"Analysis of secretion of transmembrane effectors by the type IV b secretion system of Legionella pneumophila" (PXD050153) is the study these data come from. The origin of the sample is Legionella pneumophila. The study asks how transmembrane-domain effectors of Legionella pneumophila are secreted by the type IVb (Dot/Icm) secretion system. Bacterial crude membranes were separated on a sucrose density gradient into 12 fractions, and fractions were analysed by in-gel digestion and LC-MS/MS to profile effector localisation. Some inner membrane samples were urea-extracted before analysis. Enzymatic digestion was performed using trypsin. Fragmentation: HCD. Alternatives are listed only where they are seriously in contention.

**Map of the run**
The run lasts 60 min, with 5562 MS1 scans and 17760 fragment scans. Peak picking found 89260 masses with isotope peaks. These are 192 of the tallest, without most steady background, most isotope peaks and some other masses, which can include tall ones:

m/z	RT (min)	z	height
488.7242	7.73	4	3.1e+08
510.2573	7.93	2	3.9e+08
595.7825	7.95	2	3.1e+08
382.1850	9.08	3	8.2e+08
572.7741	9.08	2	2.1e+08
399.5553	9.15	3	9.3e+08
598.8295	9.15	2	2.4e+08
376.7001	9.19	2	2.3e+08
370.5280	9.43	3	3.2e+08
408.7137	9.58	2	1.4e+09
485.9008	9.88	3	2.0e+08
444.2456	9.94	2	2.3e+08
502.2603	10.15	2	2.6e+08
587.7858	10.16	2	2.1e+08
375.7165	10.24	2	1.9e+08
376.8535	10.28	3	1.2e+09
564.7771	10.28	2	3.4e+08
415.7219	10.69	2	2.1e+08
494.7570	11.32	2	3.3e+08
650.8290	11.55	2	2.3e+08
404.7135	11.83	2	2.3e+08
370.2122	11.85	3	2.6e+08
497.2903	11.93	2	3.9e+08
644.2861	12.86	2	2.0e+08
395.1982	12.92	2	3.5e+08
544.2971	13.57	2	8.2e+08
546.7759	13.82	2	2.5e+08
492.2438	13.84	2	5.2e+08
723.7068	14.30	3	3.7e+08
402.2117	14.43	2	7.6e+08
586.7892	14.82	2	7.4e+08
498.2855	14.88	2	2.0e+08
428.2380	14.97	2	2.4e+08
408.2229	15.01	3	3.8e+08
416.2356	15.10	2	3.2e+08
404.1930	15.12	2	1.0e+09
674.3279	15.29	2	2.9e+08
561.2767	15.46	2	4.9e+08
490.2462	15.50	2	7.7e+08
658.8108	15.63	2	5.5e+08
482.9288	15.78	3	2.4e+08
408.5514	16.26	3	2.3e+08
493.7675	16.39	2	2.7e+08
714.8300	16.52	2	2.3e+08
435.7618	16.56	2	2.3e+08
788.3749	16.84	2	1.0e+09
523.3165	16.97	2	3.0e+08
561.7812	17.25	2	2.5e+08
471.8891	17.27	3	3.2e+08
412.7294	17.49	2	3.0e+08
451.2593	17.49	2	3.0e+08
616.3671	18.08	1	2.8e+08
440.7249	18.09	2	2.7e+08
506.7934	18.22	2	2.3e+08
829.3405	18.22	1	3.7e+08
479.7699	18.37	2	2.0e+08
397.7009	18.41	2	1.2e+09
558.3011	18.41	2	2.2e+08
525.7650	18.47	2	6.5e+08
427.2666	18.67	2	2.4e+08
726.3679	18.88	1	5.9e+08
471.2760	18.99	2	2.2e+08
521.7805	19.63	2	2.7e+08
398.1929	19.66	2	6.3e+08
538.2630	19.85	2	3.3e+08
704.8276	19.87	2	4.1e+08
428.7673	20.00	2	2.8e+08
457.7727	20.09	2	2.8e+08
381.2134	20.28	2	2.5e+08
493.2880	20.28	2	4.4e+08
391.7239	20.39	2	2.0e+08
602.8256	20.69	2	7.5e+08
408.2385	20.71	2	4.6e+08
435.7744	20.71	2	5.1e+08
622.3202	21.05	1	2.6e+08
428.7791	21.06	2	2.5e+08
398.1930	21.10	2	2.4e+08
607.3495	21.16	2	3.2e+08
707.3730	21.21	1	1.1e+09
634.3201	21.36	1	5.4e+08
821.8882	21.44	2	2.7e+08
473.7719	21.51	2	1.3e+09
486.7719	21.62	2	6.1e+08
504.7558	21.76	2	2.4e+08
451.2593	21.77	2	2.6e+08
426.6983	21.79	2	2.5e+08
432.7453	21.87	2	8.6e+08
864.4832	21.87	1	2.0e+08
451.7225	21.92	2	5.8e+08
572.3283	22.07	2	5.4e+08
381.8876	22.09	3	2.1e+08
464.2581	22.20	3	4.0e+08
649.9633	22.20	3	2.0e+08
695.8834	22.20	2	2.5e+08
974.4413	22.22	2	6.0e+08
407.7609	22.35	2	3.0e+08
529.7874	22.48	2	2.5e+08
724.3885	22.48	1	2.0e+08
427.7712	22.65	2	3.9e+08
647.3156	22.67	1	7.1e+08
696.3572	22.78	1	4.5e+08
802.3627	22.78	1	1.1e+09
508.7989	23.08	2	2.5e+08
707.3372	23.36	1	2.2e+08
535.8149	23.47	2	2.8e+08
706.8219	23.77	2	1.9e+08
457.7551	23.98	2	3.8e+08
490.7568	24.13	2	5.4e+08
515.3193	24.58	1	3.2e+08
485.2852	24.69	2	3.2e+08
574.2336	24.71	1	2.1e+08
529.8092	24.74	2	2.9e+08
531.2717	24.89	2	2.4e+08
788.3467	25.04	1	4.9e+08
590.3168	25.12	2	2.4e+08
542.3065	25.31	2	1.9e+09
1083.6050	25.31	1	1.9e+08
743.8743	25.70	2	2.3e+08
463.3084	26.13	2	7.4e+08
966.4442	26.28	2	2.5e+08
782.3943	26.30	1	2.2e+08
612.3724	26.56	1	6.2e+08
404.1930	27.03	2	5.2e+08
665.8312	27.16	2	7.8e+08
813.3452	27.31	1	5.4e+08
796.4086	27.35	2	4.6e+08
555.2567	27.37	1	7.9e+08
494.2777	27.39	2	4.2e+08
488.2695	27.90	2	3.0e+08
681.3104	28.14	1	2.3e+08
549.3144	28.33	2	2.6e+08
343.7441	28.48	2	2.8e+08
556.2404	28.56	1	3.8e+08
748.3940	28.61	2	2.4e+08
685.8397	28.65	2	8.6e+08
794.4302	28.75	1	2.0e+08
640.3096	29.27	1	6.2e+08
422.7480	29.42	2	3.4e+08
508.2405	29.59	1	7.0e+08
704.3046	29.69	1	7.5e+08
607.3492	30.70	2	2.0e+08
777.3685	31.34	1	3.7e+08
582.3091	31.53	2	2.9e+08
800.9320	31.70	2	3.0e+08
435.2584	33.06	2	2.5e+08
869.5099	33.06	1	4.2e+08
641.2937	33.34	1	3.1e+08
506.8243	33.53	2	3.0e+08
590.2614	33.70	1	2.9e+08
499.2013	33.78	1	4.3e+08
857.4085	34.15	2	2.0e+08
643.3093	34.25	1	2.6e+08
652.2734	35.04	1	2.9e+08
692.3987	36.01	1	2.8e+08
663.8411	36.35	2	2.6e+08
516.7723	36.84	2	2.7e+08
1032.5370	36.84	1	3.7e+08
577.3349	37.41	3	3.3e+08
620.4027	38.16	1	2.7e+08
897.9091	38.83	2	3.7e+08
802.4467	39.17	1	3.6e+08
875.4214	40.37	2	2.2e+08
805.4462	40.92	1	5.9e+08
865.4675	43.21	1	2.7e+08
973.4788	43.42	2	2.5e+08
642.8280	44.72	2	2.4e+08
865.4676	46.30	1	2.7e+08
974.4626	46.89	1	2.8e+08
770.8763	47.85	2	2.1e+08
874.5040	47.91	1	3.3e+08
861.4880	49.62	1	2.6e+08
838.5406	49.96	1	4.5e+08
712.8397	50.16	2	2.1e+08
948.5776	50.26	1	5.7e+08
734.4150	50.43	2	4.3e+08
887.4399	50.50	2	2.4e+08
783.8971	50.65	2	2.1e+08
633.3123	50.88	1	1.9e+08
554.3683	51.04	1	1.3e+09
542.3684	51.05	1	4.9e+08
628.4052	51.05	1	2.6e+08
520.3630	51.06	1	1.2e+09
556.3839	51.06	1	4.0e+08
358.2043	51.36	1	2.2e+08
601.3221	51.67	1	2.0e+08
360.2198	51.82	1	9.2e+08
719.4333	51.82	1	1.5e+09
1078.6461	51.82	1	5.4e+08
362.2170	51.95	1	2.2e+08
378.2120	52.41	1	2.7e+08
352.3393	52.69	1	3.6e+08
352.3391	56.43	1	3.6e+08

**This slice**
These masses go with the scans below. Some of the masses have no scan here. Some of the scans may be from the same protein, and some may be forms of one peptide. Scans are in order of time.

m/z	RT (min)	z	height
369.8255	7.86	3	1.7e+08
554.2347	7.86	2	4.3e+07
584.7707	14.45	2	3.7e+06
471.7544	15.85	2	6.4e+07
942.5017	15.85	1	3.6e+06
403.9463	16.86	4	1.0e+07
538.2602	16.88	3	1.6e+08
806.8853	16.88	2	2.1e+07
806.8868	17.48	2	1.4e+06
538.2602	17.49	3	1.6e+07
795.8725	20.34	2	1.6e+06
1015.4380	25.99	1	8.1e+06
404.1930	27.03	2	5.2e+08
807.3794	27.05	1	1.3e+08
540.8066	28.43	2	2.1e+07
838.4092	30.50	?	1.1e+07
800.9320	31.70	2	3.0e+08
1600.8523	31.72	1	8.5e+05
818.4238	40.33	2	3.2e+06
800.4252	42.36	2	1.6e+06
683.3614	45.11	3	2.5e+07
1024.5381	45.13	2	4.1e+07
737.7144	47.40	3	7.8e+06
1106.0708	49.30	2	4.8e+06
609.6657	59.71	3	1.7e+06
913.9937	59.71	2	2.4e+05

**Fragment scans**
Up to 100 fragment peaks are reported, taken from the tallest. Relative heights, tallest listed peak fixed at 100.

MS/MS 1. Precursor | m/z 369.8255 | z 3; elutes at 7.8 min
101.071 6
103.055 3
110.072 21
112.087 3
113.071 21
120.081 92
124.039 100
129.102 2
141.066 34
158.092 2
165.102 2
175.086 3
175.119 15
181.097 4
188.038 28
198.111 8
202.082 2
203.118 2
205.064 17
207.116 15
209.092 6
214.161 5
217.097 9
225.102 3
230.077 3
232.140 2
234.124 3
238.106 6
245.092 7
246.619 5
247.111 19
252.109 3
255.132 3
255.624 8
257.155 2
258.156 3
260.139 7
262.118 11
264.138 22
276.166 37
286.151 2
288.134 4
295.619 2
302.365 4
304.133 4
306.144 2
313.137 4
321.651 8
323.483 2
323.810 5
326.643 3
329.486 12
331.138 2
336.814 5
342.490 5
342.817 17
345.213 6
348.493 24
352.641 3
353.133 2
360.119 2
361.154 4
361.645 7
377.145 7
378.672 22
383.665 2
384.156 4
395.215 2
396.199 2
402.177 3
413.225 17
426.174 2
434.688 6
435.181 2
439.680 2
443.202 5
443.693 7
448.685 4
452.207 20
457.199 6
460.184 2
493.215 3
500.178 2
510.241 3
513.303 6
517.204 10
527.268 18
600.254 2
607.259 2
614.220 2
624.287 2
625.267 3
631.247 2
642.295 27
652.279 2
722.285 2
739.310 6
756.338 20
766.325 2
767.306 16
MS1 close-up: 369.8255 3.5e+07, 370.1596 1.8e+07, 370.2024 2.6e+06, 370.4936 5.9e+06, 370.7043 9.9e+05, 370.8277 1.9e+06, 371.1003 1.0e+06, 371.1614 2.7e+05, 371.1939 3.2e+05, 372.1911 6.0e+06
Ion assignments:
y1 175.119
y2 276.166
y3 413.225
y3²⁺ 207.116
y4 527.268
y4²⁺ 264.138
y5 642.295
y5²⁺ 321.651
y6 756.338
y6²⁺ 378.672
y7²⁺ 452.207
b2 205.064
y1-NH3 158.092
y2-H2O 258.156
y3-H2O 395.215
y3-NH3 396.199
y3-H2O²⁺ 198.111
y4-NH3 510.241
y4-H2O²⁺ 255.132
y4-NH3²⁺ 255.624
y5-H2O 624.287
y5-NH3 625.267
y5-NH3²⁺ 313.137
y6-NH3 739.310
y7-H2O²⁺ 443.202
y7-NH3²⁺ 443.693
b2-CH4SO 141.066
b3-CH4SO 288.134
b4-CH4SO 402.177
b5-CH4SO 517.204
b6-CH4SO 631.247
prec-CH4SO³⁺ 348.493
int(ND-CO) 202.082
int(ND) 230.077
int(FN-CO) 234.124
int(NH) 252.109
int(FN) 262.118
int(FND) 377.145
H immonium 110.072
R-NH3 immonium 112.087
F immonium 120.081
Peptide call: GM[+15.9949]FNDNHTR - 99%
Protein: Transporter (JBJ86_07890, A0A128XDU8)

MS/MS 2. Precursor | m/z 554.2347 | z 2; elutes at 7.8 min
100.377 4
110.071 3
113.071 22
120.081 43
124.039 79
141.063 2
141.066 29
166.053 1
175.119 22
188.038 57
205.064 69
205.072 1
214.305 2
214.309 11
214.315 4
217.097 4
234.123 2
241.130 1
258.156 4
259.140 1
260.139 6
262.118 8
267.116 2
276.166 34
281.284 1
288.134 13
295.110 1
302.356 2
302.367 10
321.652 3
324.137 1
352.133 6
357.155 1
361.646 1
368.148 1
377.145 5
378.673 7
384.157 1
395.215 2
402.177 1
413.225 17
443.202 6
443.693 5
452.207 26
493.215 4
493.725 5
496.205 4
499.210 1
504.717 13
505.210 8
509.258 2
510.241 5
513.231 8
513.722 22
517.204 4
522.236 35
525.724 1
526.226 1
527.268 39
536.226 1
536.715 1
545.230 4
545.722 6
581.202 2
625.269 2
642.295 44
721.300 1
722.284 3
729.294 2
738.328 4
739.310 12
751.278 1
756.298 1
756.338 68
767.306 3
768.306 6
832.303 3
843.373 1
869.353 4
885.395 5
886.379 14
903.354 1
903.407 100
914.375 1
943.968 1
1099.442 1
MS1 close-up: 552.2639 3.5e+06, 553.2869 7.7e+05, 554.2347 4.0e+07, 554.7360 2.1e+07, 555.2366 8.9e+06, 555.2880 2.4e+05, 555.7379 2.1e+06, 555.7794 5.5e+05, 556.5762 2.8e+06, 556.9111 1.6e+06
Same neutral mass as scan 1, in a different charge state and at about the same time. Recurring here: scan 1's y2, y3, y4, y5, y5²⁺, y6, y6²⁺ and y7²⁺.
Ion assignments:
y1 175.119
y2 276.166
y3 413.225
y4 527.268
y5 642.295
y5²⁺ 321.652
y6 756.338
y6²⁺ 378.673
y7 903.407
y7²⁺ 452.207
y8²⁺ 525.724
b2 205.064
b3 352.133
b5 581.202
b7 832.303
y2-H2O 258.156
y2-NH3 259.140
y3-H2O 395.215
y4-H2O 509.258
y4-NH3 510.241
y5-NH3 625.269
y6-H2O 738.328
y6-NH3 739.310
y7-H2O 885.395
y7-NH3 886.379
y7-H2O²⁺ 443.202
y7-NH3²⁺ 443.693
y8-CH4SO²⁺ 493.725
b2-CH4SO 141.066
b3-CH4SO 288.134
b4-CH4SO 402.177
b5-CH4SO 517.204
b7-CH4SO 768.306
b8-CH4SO 869.353
a3 324.137
prec-CH4SO²⁺ 522.236
prec-H2O²⁺ 545.230
prec-NH3²⁺ 545.722
int(FN-CO) 234.123
int(FN) 262.118
int(M[+15.9949]F-CO) 267.116
int(M[+15.9949]F) 295.110
int(FND) 377.145
H immonium 110.071
F immonium 120.081
y8²⁺ isotope 526.226
Peptide call: GM[+15.9949]FNDNHTR - 99%
Protein: Transporter (JBJ86_07890, A0A128XDU8)

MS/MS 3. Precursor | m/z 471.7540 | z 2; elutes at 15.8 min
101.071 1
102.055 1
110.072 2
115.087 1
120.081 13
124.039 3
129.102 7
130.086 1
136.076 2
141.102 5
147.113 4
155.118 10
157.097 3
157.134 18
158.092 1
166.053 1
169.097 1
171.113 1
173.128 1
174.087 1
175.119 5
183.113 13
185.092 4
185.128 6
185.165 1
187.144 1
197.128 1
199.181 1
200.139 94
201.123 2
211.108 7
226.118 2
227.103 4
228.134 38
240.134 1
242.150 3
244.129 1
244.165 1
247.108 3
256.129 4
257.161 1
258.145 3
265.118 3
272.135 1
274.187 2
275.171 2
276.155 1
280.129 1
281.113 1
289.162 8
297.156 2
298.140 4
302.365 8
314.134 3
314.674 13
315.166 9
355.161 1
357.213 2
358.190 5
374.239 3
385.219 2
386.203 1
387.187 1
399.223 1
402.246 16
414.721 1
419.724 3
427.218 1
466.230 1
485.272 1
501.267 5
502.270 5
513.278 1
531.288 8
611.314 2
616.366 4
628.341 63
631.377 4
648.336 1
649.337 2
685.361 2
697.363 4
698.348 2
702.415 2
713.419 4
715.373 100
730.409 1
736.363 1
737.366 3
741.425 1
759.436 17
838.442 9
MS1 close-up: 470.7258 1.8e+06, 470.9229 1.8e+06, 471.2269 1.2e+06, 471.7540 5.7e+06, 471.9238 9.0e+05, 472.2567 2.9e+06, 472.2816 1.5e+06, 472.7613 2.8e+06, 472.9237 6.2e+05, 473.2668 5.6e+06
Ion assignments:
y1 175.119
y3 289.162
y4 402.246
y5 531.288
y6 628.341
y6²⁺ 314.674
y7 715.373
y7²⁺ 358.190
b2 228.134
b3 315.166
y1-NH3 158.092
y3-NH3 272.135
y4-NH3 385.219
y5-H2O 513.278
y6-NH3 611.314
y7-H2O 697.363
y7-NH3 698.348
b2-NH3 211.108
b3-H2O 297.156
b3-NH3 298.140
a2 200.139
int(SP-CO) 157.097
int(IG) 171.113
int(IS-CO) 173.128
int(IS-H2O) 183.113
int(SP) 185.092
int(IS) 201.123
int(PE) 227.103
int(SPE) 314.134
int(ISPE) 427.218
E immonium 102.055
Peptide call: NISPEIGGR - 99%
Protein: Transporter (JBJ86_07890, A0A128XDU8)

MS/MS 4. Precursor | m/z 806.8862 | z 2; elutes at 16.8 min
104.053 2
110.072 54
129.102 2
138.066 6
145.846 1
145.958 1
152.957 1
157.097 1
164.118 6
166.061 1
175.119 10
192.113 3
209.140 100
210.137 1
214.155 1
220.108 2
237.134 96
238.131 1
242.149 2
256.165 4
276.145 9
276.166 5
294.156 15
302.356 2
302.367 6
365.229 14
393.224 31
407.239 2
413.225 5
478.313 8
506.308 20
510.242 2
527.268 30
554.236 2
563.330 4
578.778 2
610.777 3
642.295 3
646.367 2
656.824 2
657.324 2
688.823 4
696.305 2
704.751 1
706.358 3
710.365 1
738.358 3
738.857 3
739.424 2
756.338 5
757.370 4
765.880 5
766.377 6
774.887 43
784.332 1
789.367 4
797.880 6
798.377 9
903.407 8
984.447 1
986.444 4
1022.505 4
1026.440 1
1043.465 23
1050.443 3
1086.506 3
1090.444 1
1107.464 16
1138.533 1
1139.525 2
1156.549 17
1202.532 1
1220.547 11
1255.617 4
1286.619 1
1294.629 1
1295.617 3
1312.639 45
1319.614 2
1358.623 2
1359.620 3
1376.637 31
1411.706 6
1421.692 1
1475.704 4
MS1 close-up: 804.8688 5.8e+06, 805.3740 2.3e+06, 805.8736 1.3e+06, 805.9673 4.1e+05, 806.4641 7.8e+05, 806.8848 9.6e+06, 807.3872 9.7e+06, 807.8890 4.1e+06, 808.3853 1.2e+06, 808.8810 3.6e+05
Against scan 2, the neutral mass is about 505.30 Da heavier. The peaks in common include scan 2's y1, y2, y3, y4, y5, y6 and y7. Moved by the same mass: scan 2's b2 to 710.365 (b7 here), b5 to 1086.506 (b10 here).
Ion assignments:
y1 175.119
y2 276.166
y3 413.225
y4 527.268
y5 642.295
y6 756.338
y7 903.407
y8 1050.443
y9 1107.464
y9²⁺ 554.236
y10 1220.547
y10²⁺ 610.777
y11 1319.614
y12 1376.637
y12²⁺ 688.823
y13 1475.704
y13²⁺ 738.358
b2 237.134
b3 294.156
b4 393.224
b5 506.308
b6 563.330
b7 710.365
b10 1086.506
y4-NH3 510.242
y8-CH4SO 986.444
y9-CH4SO 1043.465
y9-NH3 1090.444
y10-CH4SO 1156.549
y10-H2O 1202.532
y10-CH4SO²⁺ 578.778
y11-CH4SO 1255.617
y12-CH4SO 1312.639
y12-H2O 1358.623
y12-NH3 1359.620
y12-CH4SO²⁺ 656.824
y13-CH4SO 1411.706
y13-CH4SO²⁺ 706.358
b3-H2O 276.145
b7-CH4SO 646.367
b10-CH4SO 1022.505
a2 209.140
a4 365.229
a5 478.313
prec-CH4SO²⁺ 774.887
prec-H2O²⁺ 797.880
prec-NH3²⁺ 798.377
int(VG-CO) 129.102
int(VG) 157.097
int(VGV) 256.165
M immonium 104.053
H immonium 110.072
y12-CH4SO²⁺ isotope 657.324
y13²⁺ isotope 738.857
Peptide call: HVGVLGM[+15.9949]FNDNHTR - 99%
Protein: Transporter (JBJ86_07890, A0A128XDU8)

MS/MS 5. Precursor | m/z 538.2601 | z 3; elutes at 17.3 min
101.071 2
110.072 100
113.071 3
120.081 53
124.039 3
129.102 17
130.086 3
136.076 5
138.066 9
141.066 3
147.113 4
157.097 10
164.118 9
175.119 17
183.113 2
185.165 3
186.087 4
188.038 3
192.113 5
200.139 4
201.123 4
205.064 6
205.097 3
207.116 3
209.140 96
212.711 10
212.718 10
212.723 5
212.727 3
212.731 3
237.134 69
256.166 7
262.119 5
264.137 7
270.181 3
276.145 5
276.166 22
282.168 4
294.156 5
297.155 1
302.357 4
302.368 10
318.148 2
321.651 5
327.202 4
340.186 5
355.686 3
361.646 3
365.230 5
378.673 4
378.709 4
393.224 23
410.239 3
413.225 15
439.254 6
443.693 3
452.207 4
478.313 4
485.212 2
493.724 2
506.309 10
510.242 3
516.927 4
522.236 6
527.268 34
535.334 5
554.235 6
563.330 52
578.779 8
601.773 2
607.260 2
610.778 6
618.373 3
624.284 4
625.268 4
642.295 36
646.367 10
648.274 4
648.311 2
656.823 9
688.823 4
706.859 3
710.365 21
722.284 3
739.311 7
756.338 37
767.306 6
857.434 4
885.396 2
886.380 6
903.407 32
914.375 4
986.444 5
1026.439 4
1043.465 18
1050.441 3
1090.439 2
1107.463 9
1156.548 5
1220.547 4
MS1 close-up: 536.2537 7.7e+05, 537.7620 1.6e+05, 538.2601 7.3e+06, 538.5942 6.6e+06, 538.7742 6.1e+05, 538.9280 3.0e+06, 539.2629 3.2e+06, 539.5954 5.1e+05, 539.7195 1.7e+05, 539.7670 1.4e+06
Same neutral mass as scan 4, in a different charge state and at about the same time. Shared peaks include that scan's y6, y7, y8, y9, y9²⁺, y10, y10²⁺ and y12²⁺.
Ion assignments:
y1 175.119
y2 276.166
y3 413.225
y3²⁺ 207.116
y4 527.268
y4²⁺ 264.137
y5 642.295
y5²⁺ 321.651
y6 756.338
y6²⁺ 378.673
y7 903.407
y7²⁺ 452.207
y8 1050.441
y9 1107.463
y9²⁺ 554.235
y10 1220.547
y10²⁺ 610.778
y12²⁺ 688.823
b2 237.134
b3 294.156
b4 393.224
b5 506.309
b6 563.330
b6²⁺ 282.168
b7 710.365
b7²⁺ 355.686
b8 857.434
y4-NH3 510.242
y5-H2O 624.284
y5-NH3 625.268
y6-NH3 739.311
y7-H2O 885.396
y7-NH3 886.380
y7-NH3²⁺ 443.693
y8-CH4SO 986.444
y9-CH4SO 1043.465
y9-NH3 1090.439
y9-CH4SO²⁺ 522.236
y10-CH4SO 1156.548
y10-CH4SO²⁺ 578.779
y10-H2O²⁺ 601.773
y12-CH4SO²⁺ 656.823
b3-H2O 276.145
b7-CH4SO 646.367
a2 209.140
a4 365.230
a5 478.313
a6 535.334
prec-CH4SO³⁺ 516.927
int(VG-CO) 129.102
int(VG) 157.097
int(GM[+15.9949]) 205.064
int(VGV) 256.166
int(FN) 262.119
int(GVL) 270.181
int(LGM[+15.9949]) 318.148
int(GVLG) 327.202
H immonium 110.072
F immonium 120.081
Peptide call: HVGVLGM[+15.9949]FNDNHTR - 99%
Protein: Transporter (JBJ86_07890, A0A128XDU8)

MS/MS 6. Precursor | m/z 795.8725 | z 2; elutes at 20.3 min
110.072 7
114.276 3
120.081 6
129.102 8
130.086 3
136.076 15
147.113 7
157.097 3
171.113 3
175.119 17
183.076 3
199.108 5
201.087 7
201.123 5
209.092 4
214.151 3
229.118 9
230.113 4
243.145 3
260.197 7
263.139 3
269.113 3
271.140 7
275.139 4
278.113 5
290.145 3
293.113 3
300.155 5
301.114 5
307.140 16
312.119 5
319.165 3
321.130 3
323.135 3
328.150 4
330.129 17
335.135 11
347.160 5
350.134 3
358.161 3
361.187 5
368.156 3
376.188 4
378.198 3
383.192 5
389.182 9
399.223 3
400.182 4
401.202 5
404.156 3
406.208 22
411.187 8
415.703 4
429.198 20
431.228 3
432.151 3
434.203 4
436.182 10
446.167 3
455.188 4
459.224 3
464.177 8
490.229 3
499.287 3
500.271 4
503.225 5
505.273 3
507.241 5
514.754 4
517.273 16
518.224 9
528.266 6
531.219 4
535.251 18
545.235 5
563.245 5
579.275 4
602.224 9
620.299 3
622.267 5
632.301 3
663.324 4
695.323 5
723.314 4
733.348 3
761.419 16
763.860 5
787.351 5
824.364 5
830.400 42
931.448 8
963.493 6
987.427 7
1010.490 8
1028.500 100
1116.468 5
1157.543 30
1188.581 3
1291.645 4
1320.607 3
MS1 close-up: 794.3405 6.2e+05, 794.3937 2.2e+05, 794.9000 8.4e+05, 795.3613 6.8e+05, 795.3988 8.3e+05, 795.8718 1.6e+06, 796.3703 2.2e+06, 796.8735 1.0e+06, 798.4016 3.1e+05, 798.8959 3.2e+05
Ion assignments: nothing assigned
Peptide call: no confident match

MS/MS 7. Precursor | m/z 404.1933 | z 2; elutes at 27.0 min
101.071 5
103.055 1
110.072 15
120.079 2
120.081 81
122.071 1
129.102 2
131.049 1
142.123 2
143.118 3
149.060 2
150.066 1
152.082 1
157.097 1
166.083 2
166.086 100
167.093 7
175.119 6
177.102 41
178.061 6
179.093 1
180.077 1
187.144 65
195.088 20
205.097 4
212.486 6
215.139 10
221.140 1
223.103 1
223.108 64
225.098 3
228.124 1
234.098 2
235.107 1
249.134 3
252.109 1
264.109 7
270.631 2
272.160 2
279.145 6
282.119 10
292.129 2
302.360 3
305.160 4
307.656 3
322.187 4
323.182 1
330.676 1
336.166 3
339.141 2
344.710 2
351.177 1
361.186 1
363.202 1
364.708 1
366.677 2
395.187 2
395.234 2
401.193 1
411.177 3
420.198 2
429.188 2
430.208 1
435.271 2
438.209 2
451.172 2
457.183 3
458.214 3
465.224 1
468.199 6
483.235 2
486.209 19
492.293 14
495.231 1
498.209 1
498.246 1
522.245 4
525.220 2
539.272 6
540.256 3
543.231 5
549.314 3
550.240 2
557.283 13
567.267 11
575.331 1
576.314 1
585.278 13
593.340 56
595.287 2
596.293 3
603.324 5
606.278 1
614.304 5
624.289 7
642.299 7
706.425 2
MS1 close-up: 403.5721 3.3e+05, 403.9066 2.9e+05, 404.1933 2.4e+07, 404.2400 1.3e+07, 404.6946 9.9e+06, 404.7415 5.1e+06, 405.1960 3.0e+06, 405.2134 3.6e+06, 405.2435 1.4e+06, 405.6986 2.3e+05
Ion assignments:
y1 166.086
y2 223.108
b2 195.088
b3 282.119
b4 429.188
b5 486.209
b6 585.278
b7 642.299
y2-H2O 205.097
y4-H2O 361.186
y6-H2O 595.287
y7-H2O²⁺ 366.677
b3-H2O 264.109
b4-H2O 411.177
b5-H2O 468.199
b6-H2O 567.267
b7-H2O 624.289
a2 167.093
a4 401.193
a5 458.214
a6 557.283
a7 614.304
prec-H2O²⁺ 395.187
int(GV-CO) 129.102
int(GV) 157.097
int(HS) 225.098
int(SF) 235.107
int(SFG) 292.129
H immonium 110.072
F immonium 120.081
Peptide call: GHSFGVGF - 99%
Protein: Transporter (JBJ86_07890, A0A128XDU8)

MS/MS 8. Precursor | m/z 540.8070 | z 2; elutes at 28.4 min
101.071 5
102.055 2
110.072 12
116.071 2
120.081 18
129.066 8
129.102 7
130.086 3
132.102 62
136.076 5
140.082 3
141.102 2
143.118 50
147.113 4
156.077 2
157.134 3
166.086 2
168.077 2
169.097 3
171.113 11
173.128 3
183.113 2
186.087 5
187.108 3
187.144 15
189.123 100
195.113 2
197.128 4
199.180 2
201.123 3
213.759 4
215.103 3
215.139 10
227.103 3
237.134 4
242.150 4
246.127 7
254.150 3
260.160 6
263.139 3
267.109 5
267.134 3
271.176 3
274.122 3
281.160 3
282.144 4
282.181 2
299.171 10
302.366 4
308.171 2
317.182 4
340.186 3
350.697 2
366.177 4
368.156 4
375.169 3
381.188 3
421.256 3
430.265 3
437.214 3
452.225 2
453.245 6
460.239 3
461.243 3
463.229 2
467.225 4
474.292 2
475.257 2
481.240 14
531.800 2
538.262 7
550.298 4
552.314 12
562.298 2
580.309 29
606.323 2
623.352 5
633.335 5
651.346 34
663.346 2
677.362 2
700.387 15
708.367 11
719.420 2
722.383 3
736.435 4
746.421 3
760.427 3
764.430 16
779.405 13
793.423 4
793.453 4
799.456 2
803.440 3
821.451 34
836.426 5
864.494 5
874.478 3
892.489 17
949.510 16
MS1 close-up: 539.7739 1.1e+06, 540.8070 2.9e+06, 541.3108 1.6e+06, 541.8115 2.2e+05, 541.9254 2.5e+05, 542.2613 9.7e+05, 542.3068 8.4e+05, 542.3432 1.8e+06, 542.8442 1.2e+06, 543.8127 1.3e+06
Ion assignments:
y1 132.102
y2 189.123
y3 260.160
y4 317.182
y5 430.265
b2 215.139
b4 481.240
b5 580.309
b6 651.346
b7 764.430
b8 821.451
b9 892.489
b10 949.510
b10²⁺ 475.257
y2-H2O 171.113
y3-H2O 242.150
y4-H2O 299.171
b2-H2O 197.128
b4-H2O 463.229
b5-H2O 562.298
b6-H2O 633.335
b7-H2O 746.421
b8-H2O 803.440
b9-H2O 874.478
a2 187.144
a4 453.245
a5 552.314
a6 623.352
a7 736.435
a8 793.453
a9 864.494
prec-H2O²⁺ 531.800
int(GA-CO) 101.071
int(GA) 129.066
int(GAG) 186.087
int(HV) 237.134
int(EH) 267.109
int(HVA) 308.171
int(EHV) 366.177
int(TEH) 368.156
int(HVAL) 421.256
int(EHVA) 437.214
int(TEHV) 467.225
E immonium 102.055
H immonium 110.072
Peptide call: LTEHVALGAGL - 99%
Protein: Transporter (JBJ86_07890, A0A128XDU8)

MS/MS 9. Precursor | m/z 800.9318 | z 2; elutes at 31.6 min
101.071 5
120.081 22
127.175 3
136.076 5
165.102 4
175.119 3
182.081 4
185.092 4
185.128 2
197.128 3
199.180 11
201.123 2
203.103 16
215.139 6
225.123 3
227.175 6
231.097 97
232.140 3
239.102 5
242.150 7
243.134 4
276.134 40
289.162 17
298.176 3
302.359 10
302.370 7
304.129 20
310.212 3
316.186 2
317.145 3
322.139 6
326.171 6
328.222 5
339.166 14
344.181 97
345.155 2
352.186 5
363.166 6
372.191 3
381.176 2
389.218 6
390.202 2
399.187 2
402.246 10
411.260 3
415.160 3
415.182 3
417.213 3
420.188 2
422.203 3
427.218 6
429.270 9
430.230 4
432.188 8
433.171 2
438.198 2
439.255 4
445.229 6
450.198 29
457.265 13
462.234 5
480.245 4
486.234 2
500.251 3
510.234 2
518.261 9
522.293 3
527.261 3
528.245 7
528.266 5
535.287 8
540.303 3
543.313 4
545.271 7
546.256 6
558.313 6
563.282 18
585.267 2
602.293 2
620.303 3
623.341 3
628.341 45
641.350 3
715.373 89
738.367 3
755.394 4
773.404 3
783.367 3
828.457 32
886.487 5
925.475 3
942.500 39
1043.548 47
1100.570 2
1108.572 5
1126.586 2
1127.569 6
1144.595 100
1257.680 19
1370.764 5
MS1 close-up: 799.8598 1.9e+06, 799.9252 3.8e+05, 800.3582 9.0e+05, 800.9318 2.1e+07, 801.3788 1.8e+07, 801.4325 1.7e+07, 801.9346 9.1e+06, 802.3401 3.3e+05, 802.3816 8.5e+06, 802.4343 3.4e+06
Relative to scan 3, the neutral mass is about 658.36 Da heavier. Shared peaks include that scan's y1, y3, y4, y6 and y7. Shifted by that mass: that scan's b2 to 886.487 (b8 here).
Ion assignments:
y1 175.119
y2 232.140
y3 289.162
y4 402.246
y6 628.341
y7 715.373
y8 828.457
y9 942.500
y10 1043.548
y11 1144.595
y12 1257.680
y13 1370.764
b2 231.097
b3 344.181
b4 457.265
b5 558.313
b7 773.404
b8 886.487
y9-NH3 925.475
y11-H2O 1126.586
y11-NH3 1127.569
b3-H2O 326.171
b4-H2O 439.255
b5-H2O 540.303
b6-H2O 641.350
b7-H2O 755.394
a2 203.103
a3 316.186
a4 429.270
int(SP) 185.092
int(IT-H2O) 197.128
int(LI-CO) 199.180
int(IS) 201.123
int(IT) 215.139
int(EL-H2O) 225.123
int(LI) 227.175
int(EL) 243.134
int(ISP) 298.176
int(LIT-H2O) 310.212
int(TTN) 317.145
int(LIT) 328.222
int(ISPE) 427.218
int(ITTN) 430.230
Peptide call: TELITTNISPEIGGR - 99%
Protein: Transporter (JBJ86_07890, A0A128XDU8)

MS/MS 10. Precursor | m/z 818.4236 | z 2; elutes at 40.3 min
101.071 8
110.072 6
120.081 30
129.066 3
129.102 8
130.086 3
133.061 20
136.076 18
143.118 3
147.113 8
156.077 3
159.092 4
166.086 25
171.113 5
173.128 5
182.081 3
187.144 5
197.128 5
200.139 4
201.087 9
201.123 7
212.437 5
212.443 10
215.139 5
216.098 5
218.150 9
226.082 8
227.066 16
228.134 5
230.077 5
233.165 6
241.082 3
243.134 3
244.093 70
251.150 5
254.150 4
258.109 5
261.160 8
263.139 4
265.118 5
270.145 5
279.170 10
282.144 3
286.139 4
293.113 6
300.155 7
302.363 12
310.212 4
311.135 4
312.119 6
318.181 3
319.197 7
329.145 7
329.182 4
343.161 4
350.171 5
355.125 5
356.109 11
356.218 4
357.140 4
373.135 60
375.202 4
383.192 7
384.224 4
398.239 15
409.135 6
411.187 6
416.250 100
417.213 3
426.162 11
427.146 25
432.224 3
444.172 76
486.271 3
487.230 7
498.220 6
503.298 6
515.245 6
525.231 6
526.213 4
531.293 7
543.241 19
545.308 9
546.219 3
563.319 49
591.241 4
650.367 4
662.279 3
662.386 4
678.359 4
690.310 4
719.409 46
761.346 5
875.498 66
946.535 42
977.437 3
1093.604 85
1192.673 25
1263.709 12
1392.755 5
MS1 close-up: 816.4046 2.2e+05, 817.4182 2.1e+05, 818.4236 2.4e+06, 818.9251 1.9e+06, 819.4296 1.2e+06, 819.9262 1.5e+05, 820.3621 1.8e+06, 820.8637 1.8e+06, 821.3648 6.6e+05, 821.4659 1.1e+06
Ion assignments:
y1 147.113
y2 218.150
y3 319.197
y4 416.250
y5 563.319
y6 662.386
y7 719.409
y9 875.498
y10 946.535
y11 1093.604
y12 1192.673
y13 1263.709
y14 1392.755
b2 244.093
b3 373.135
b4 444.172
b5 543.241
b6 690.310
b7 761.346
y1-H2O 129.102
y1-NH3 130.086
y2-H2O 200.139
y2-NH3 201.123
y4-H2O 398.239
y5-H2O 545.308
b2-H2O 226.082
b2-NH3 227.066
b3-H2O 355.125
b3-NH3 356.109
b4-H2O 426.162
b4-NH3 427.146
b5-H2O 525.231
b5-NH3 526.213
a2 216.098
a5 515.245
int(AG) 129.066
int(AV-CO) 143.118
int(AV) 171.113
int(Q[+0.9840]A) 201.087
int(AGV) 228.134
int(QQ[+0.9840]) 258.109
int(PTA) 270.145
int(Q[+0.9840]AV) 300.155
int(AVF) 318.181
int(QQ[+0.9840]A) 329.145
int(VFAG) 375.202
int(FPTA) 417.213
Q immonium 101.071
F immonium 120.081
Peptide call: DQQ[+0.9840]AVFAGVGVFPTAK - 99%
Protein: Transporter (JBJ86_07890, A0A128XDU8)

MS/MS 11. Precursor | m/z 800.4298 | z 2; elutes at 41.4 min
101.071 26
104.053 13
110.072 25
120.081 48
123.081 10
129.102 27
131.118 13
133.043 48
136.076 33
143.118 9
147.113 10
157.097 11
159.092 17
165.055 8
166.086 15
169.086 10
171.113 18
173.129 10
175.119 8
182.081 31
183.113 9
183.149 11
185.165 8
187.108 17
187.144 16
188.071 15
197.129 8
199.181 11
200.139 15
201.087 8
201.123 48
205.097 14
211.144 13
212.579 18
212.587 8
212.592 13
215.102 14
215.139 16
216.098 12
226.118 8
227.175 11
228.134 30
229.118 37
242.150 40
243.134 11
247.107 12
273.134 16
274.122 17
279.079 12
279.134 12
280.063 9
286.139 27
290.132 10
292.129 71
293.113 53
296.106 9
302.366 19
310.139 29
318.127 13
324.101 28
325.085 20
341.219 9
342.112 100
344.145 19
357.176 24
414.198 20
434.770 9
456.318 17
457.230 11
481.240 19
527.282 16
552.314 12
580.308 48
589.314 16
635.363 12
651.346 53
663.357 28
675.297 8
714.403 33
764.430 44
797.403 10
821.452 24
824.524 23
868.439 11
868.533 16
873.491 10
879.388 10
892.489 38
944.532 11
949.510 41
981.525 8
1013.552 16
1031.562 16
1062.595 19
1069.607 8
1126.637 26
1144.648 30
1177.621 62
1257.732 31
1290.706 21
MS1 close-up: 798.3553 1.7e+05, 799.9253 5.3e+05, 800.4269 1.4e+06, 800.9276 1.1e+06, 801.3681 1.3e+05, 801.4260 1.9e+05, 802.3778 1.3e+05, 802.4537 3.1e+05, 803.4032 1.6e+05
Against scan 8, the neutral mass is about 519.25 Da heavier. The peaks in common include scan 8's b2, b4, b5, b6, b7, b8, b9 and b10.
Ion assignments:
y1 182.081
y2 310.139
b2 215.139
b4 481.240
b5 580.308
b6 651.346
b7 764.430
b8 821.452
b9 892.489
b10 949.510
b11 1062.595
b12 1177.621
b12²⁺ 589.314
b13 1290.706
y2-H2O 292.129
y2-NH3 293.113
b2-H2O 197.129
a2 187.144
a5 552.314
int(ALG) 242.150
int(GLD) 286.139
int(VALG) 341.219
int(DLQ) 357.176
Q immonium 101.071
H immonium 110.072
Y immonium 136.076
Peptide call: LTEHVALGAGLDLQY - 90%
Protein: Transporter (JBJ86_07890, A0A128XDU8)

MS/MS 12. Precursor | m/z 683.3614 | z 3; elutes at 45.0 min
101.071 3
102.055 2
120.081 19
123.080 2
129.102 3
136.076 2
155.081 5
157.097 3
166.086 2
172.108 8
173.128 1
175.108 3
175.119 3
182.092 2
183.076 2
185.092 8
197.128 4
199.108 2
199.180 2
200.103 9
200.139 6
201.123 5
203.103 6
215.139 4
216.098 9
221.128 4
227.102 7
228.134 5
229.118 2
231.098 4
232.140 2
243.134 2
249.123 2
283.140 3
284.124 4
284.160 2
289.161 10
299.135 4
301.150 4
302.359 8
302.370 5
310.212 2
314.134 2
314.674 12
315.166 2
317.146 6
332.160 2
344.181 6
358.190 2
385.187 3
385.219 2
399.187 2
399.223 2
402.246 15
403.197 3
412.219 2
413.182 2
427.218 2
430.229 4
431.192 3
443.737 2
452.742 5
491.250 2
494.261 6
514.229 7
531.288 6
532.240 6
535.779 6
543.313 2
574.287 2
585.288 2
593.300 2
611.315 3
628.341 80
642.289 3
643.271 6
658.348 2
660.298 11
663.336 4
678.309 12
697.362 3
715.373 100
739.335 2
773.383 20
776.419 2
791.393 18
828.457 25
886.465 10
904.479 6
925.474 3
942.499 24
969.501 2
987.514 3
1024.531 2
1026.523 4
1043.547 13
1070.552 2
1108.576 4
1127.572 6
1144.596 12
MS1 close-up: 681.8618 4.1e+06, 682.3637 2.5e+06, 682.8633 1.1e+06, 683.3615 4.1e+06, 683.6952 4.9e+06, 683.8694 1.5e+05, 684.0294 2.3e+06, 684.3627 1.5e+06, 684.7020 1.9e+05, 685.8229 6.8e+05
Relative to scan 9, the neutral mass is about 447.21 Da heavier. Recurring here: that scan's y3, y4, y6, y7, y8, y9, y10 and y11. Moved by the same mass: scan 9's b2 to 678.309 (b6 here), b3 to 791.393 (b7 here), b4 to 904.479 (b8 here).
Ion assignments:
y1 175.119
y2 232.140
y3 289.161
y4 402.246
y5 531.288
y6 628.341
y6²⁺ 314.674
y7 715.373
y7²⁺ 358.190
y8 828.457
y9 942.499
y10 1043.547
y11 1144.596
b2 200.103
b3 301.150
b6 678.309
b7 791.393
b8 904.479
y4-NH3 385.219
y6-NH3 611.315
y7-H2O 697.362
y9-NH3 925.474
y10-NH3 1026.523
y11-NH3 1127.572
b2-H2O 182.092
b2-NH3 183.076
b3-H2O 283.140
b3-NH3 284.124
b4-NH3 431.192
b5-NH3 532.240
b6-H2O 660.298
b7-H2O 773.383
b8-H2O 886.465
b9-H2O 987.514
a1 101.071
a2 172.108
prec²⁺ 1024.531
int(SP-CO) 157.097
int(IS-CO) 173.128
int(TT-CO) 175.108
int(SP) 185.092
int(IT-H2O) 197.128
int(PE-CO) 199.108
int(NI-CO) 200.139
int(IS) 201.123
int(TT) 203.103
int(IT) 215.139
int(TN) 216.098
int(TF-CO) 221.128
int(PE) 227.102
int(NI) 228.134
int(TE) 231.098
int(EL) 243.134
int(TF) 249.123
int(TTN-H2O) 299.135
int(SPE) 314.134
int(NIS) 315.166
int(TTN) 317.146
int(TEL) 344.181
int(NISP) 412.219
int(ISPE) 427.218
int(ITTN) 430.229
int(FTEL) 491.250
E immonium 102.055
F immonium 120.081
Peptide call: QATFTELITTNISPEIGGR - 99%
Protein: Transporter (JBJ86_07890, A0A128XDU8)

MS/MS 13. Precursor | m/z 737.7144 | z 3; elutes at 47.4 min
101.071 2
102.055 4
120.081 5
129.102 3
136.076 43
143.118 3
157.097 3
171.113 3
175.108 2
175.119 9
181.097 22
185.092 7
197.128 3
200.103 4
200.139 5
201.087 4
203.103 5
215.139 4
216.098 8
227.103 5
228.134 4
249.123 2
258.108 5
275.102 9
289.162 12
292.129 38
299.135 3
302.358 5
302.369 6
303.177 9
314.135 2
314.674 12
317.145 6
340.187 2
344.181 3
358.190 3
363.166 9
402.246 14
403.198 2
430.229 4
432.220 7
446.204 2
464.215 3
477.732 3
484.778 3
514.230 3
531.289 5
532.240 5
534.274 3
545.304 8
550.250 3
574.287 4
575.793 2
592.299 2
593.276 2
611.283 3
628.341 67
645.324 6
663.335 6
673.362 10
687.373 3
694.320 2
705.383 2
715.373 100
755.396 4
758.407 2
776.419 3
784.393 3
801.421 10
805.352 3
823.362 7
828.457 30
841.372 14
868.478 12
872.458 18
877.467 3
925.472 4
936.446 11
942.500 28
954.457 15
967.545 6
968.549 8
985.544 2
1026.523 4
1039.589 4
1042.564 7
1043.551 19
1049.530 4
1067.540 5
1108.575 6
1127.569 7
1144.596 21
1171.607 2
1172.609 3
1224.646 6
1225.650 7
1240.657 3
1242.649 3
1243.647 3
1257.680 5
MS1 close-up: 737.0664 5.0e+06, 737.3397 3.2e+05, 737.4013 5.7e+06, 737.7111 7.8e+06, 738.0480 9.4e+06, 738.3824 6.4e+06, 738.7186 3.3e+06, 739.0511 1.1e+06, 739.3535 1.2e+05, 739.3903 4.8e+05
Relative to scan 12, the neutral mass is about 163.06 Da heavier. Shared peaks include scan 12's y6, y6²⁺, y7, y7²⁺, y8, y9, y10 and y11. Shifted by that mass: scan 12's b2 to 363.166 (b3 here), b3 to 464.215 (b4 here), b6 to 841.372 (b7 here), b7 to 954.457 (b8 here), b8 to 1067.540 (b9 here).
Ion assignments:
y1 175.119
y3 289.162
y4 402.246
y5 531.289
y6 628.341
y6²⁺ 314.674
y7 715.373
y7²⁺ 358.190
y8 828.457
y9 942.500
y10 1043.551
y11 1144.596
y12 1257.680
b2 292.129
b3 363.166
b4 464.215
b5 611.283
b7 841.372
b8 954.457
b9 1067.540
y9-NH3 925.472
y10-NH3 1026.523
y11-NH3 1127.569
y12-NH3 1240.657
b2-NH3 275.102
b4-H2O 446.204
b5-H2O 593.276
b6-H2O 694.320
b7-H2O 823.362
b8-H2O 936.446
b9-H2O 1049.530
int(IG-CO) 143.118
int(SP-CO) 157.097
int(IG) 171.113
int(TT-CO) 175.108
int(SP) 185.092
int(IT-H2O) 197.128
int(QA) 200.103
int(NI-CO) 200.139
int(TT) 203.103
int(IT) 215.139
int(TN) 216.098
int(PE) 227.103
int(NI) 228.134
int(TF) 249.123
int(TTN-H2O) 299.135
int(SPE) 314.135
int(TTN) 317.145
int(PEI) 340.187
int(TEL) 344.181
int(ITTN) 430.229
Q immonium 101.071
E immonium 102.055
F immonium 120.081
Y immonium 136.076
Peptide call: YQATFTELITTNISPEIGGR - 99%
Protein: Transporter (JBJ86_07890, A0A128XDU8)

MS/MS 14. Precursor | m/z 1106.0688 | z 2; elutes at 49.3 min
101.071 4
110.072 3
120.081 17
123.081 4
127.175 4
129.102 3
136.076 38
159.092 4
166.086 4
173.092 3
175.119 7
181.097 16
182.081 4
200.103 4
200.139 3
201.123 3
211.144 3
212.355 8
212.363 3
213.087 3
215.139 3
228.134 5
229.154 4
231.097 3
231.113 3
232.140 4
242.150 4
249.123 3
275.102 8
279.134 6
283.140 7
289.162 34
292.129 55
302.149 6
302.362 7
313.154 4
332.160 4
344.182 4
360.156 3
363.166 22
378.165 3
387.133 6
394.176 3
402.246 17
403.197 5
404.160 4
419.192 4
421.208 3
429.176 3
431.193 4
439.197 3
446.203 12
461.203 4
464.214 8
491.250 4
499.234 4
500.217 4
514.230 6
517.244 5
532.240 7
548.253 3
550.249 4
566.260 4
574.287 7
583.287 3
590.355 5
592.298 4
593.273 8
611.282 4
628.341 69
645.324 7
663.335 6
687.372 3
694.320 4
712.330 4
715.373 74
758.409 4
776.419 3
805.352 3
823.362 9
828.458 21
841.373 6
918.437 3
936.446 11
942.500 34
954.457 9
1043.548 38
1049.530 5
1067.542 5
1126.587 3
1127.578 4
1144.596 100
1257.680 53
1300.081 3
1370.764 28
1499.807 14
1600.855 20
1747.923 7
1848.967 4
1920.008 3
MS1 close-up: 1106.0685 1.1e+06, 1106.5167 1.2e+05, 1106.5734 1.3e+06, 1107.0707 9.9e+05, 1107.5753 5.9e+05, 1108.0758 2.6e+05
The same neutral mass as scan 13, in a different charge state, but 2 min later. The peaks in common include scan 13's y4, y6, y7, y8, y9, y10, y11 and y12.
Ion assignments:
y1 175.119
y2 232.140
y3 289.162
y4 402.246
y6 628.341
y7 715.373
y8 828.458
y9 942.500
y10 1043.548
y11 1144.596
y12 1257.680
y13 1370.764
y14 1499.807
y15 1600.855
y16 1747.923
y17 1848.967
y18 1920.008
b2 292.129
b3 363.166
b4 464.214
b5 611.282
b6 712.330
b7 841.373
b8 954.457
b9 1067.542
y11-H2O 1126.587
y11-NH3 1127.578
b2-NH3 275.102
b4-H2O 446.203
b5-H2O 593.273
b6-H2O 694.320
b7-H2O 823.362
b8-H2O 936.446
b9-H2O 1049.530
a5 583.287
int(AT) 173.092
int(QA) 200.103
int(NI-CO) 200.139
int(IS) 201.123
int(TE-H2O) 213.087
int(IT) 215.139
int(NI) 228.134
int(TE) 231.097
int(TF-H2O) 231.113
int(TF) 249.123
int(TEL) 344.182
int(FTE-H2O) 360.156
int(FTE) 378.165
int(ATFT) 421.208
int(FTEL) 491.250
Q immonium 101.071
F immonium 120.081
Y immonium 136.076
Peptide call: YQATFTELITTNISPEIGGR - 99%
Protein: Transporter (JBJ86_07890, A0A128XDU8)

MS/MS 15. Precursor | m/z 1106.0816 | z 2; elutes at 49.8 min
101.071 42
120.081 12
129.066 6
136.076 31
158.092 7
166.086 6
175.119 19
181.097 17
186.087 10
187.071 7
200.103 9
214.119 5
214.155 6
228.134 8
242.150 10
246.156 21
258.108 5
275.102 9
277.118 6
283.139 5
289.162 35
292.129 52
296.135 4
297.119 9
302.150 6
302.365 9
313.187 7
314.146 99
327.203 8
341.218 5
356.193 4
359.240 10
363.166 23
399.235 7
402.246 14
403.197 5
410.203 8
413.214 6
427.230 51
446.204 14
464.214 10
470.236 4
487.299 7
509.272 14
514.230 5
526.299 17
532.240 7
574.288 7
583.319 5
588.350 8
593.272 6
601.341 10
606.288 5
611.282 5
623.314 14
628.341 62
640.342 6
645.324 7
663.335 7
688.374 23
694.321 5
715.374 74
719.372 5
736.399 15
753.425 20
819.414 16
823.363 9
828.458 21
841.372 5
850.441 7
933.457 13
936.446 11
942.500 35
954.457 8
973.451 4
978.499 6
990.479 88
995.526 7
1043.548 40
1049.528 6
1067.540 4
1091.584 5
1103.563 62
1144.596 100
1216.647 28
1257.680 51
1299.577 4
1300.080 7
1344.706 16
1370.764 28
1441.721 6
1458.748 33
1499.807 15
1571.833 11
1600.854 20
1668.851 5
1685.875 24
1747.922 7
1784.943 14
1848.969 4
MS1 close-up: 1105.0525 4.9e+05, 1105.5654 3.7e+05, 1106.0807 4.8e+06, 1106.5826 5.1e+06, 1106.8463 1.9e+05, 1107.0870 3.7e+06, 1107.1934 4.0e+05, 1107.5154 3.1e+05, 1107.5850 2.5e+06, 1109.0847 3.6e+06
Ion assignments: nothing assigned
Peptide call: unknown

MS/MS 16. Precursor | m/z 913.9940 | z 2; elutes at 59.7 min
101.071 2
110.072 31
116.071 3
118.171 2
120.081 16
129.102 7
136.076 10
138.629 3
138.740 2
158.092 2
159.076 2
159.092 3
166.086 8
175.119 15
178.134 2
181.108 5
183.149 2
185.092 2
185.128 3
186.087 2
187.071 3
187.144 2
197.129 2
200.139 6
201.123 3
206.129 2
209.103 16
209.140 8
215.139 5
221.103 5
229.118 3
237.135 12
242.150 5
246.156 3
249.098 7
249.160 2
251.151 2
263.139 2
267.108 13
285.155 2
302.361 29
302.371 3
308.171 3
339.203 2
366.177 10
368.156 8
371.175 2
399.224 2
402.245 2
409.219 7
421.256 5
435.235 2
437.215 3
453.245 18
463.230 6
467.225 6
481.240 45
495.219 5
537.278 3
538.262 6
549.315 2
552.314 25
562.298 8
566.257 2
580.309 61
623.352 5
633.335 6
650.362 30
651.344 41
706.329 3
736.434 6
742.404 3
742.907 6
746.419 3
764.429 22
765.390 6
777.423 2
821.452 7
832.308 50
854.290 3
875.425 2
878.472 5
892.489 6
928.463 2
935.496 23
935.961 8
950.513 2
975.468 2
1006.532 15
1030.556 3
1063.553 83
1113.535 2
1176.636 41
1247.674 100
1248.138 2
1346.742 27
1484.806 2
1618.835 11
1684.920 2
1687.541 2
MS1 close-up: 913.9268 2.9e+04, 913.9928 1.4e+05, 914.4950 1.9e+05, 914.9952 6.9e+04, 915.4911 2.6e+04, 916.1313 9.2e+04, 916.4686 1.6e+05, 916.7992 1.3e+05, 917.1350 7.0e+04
Compared with scan 11, this peptide measures about 227.13 Da heavier. Shared peaks include that scan's b2, b4, b5, b6, b7, b8 and b9. Moved by the same mass: scan 11's y1 to 409.219 (y3 here), y2 to 537.278 (y4 here).
Ion assignments:
y1 175.119
y2 246.156
y3 409.219
y4 537.278
y5 650.362
y6 765.390
y7 878.472
y8 935.496
y9 1006.532
y10 1063.553
y11 1176.636
y12 1247.674
y13 1346.742
y14²⁺ 742.404
b2 215.139
b4 481.240
b5 580.309
b6 651.344
b7 764.429
b8 821.452
b9 892.489
y1-NH3 158.092
b2-H2O 197.129
b4-H2O 463.230
b5-H2O 562.298
b6-H2O 633.335
b7-H2O 746.419
a2 187.144
a4 453.245
a5 552.314
a6 623.352
a7 736.434
int(AL) 185.128
int(GAG) 186.087
int(LD-CO) 201.123
int(HV-CO) 209.140
int(LD) 229.118
int(HV) 237.135
int(LQ) 242.150
int(EH-H2O) 249.098
int(EH) 267.108
int(HVA) 308.171
int(EHV) 366.177
int(TEH) 368.156
int(GLDL) 399.224
int(HVAL) 421.256
int(EHVA) 437.215
int(TEHV) 467.225
Q immonium 101.071
H immonium 110.072
Y immonium 136.076
Peptide call: LTEHVALGAGLDLQYAR - 99%
Protein: Transporter (JBJ86_07890, A0A128XDU8)

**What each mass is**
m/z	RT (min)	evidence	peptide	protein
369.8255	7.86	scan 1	GM[+15.9949]FNDNHTR	Transporter (A0A128XDU8)
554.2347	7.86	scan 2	GM[+15.9949]FNDNHTR	Transporter (A0A128XDU8)
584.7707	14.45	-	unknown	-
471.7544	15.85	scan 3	NISPEIGGR	Transporter (A0A128XDU8)
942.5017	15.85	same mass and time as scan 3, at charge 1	NISPEIGGR	Transporter (A0A128XDU8)
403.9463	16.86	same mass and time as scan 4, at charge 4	HVGVLGM[+15.9949]FNDNHTR	Transporter (A0A128XDU8)
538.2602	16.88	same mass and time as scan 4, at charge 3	HVGVLGM[+15.9949]FNDNHTR	Transporter (A0A128XDU8)
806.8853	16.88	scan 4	HVGVLGM[+15.9949]FNDNHTR	Transporter (A0A128XDU8)
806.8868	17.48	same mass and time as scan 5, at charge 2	HVGVLGM[+15.9949]FNDNHTR	Transporter (A0A128XDU8)
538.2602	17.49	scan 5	HVGVLGM[+15.9949]FNDNHTR	Transporter (A0A128XDU8)
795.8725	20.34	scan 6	unknown	-
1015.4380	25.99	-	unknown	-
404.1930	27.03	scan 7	GHSFGVGF	Transporter (A0A128XDU8)
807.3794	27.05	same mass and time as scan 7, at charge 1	GHSFGVGF	Transporter (A0A128XDU8)
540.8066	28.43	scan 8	LTEHVALGAGL	Transporter (A0A128XDU8)
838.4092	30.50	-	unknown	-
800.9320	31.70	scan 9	TELITTNISPEIGGR	Transporter (A0A128XDU8)
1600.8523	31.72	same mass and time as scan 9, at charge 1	TELITTNISPEIGGR	Transporter (A0A128XDU8)
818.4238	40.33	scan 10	DQQ[+0.9840]AVFAGVGVFPTAK	Transporter (A0A128XDU8)
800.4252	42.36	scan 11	LTEHVALGAGLDLQY	Transporter (A0A128XDU8)
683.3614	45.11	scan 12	QATFTELITTNISPEIGGR	Transporter (A0A128XDU8)
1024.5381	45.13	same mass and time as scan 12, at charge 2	QATFTELITTNISPEIGGR	Transporter (A0A128XDU8)
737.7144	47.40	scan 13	YQATFTELITTNISPEIGGR	Transporter (A0A128XDU8)
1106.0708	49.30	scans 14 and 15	YQATFTELITTNISPEIGGR	Transporter (A0A128XDU8)
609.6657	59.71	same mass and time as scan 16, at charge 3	LTEHVALGAGLDLQYAR	Transporter (A0A128XDU8)
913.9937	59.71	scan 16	LTEHVALGAGLDLQYAR	Transporter (A0A128XDU8)

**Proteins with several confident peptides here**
- Scans 1, 2, 3, 4, 5, 7, 8, 9, 10, 11, 12, 13, 14 and 16: 11 peptides of Transporter (JBJ86_07890, A0A128XDU8). These scans cover residues 82-97, 169-205 and 237-258 of its 492 residues.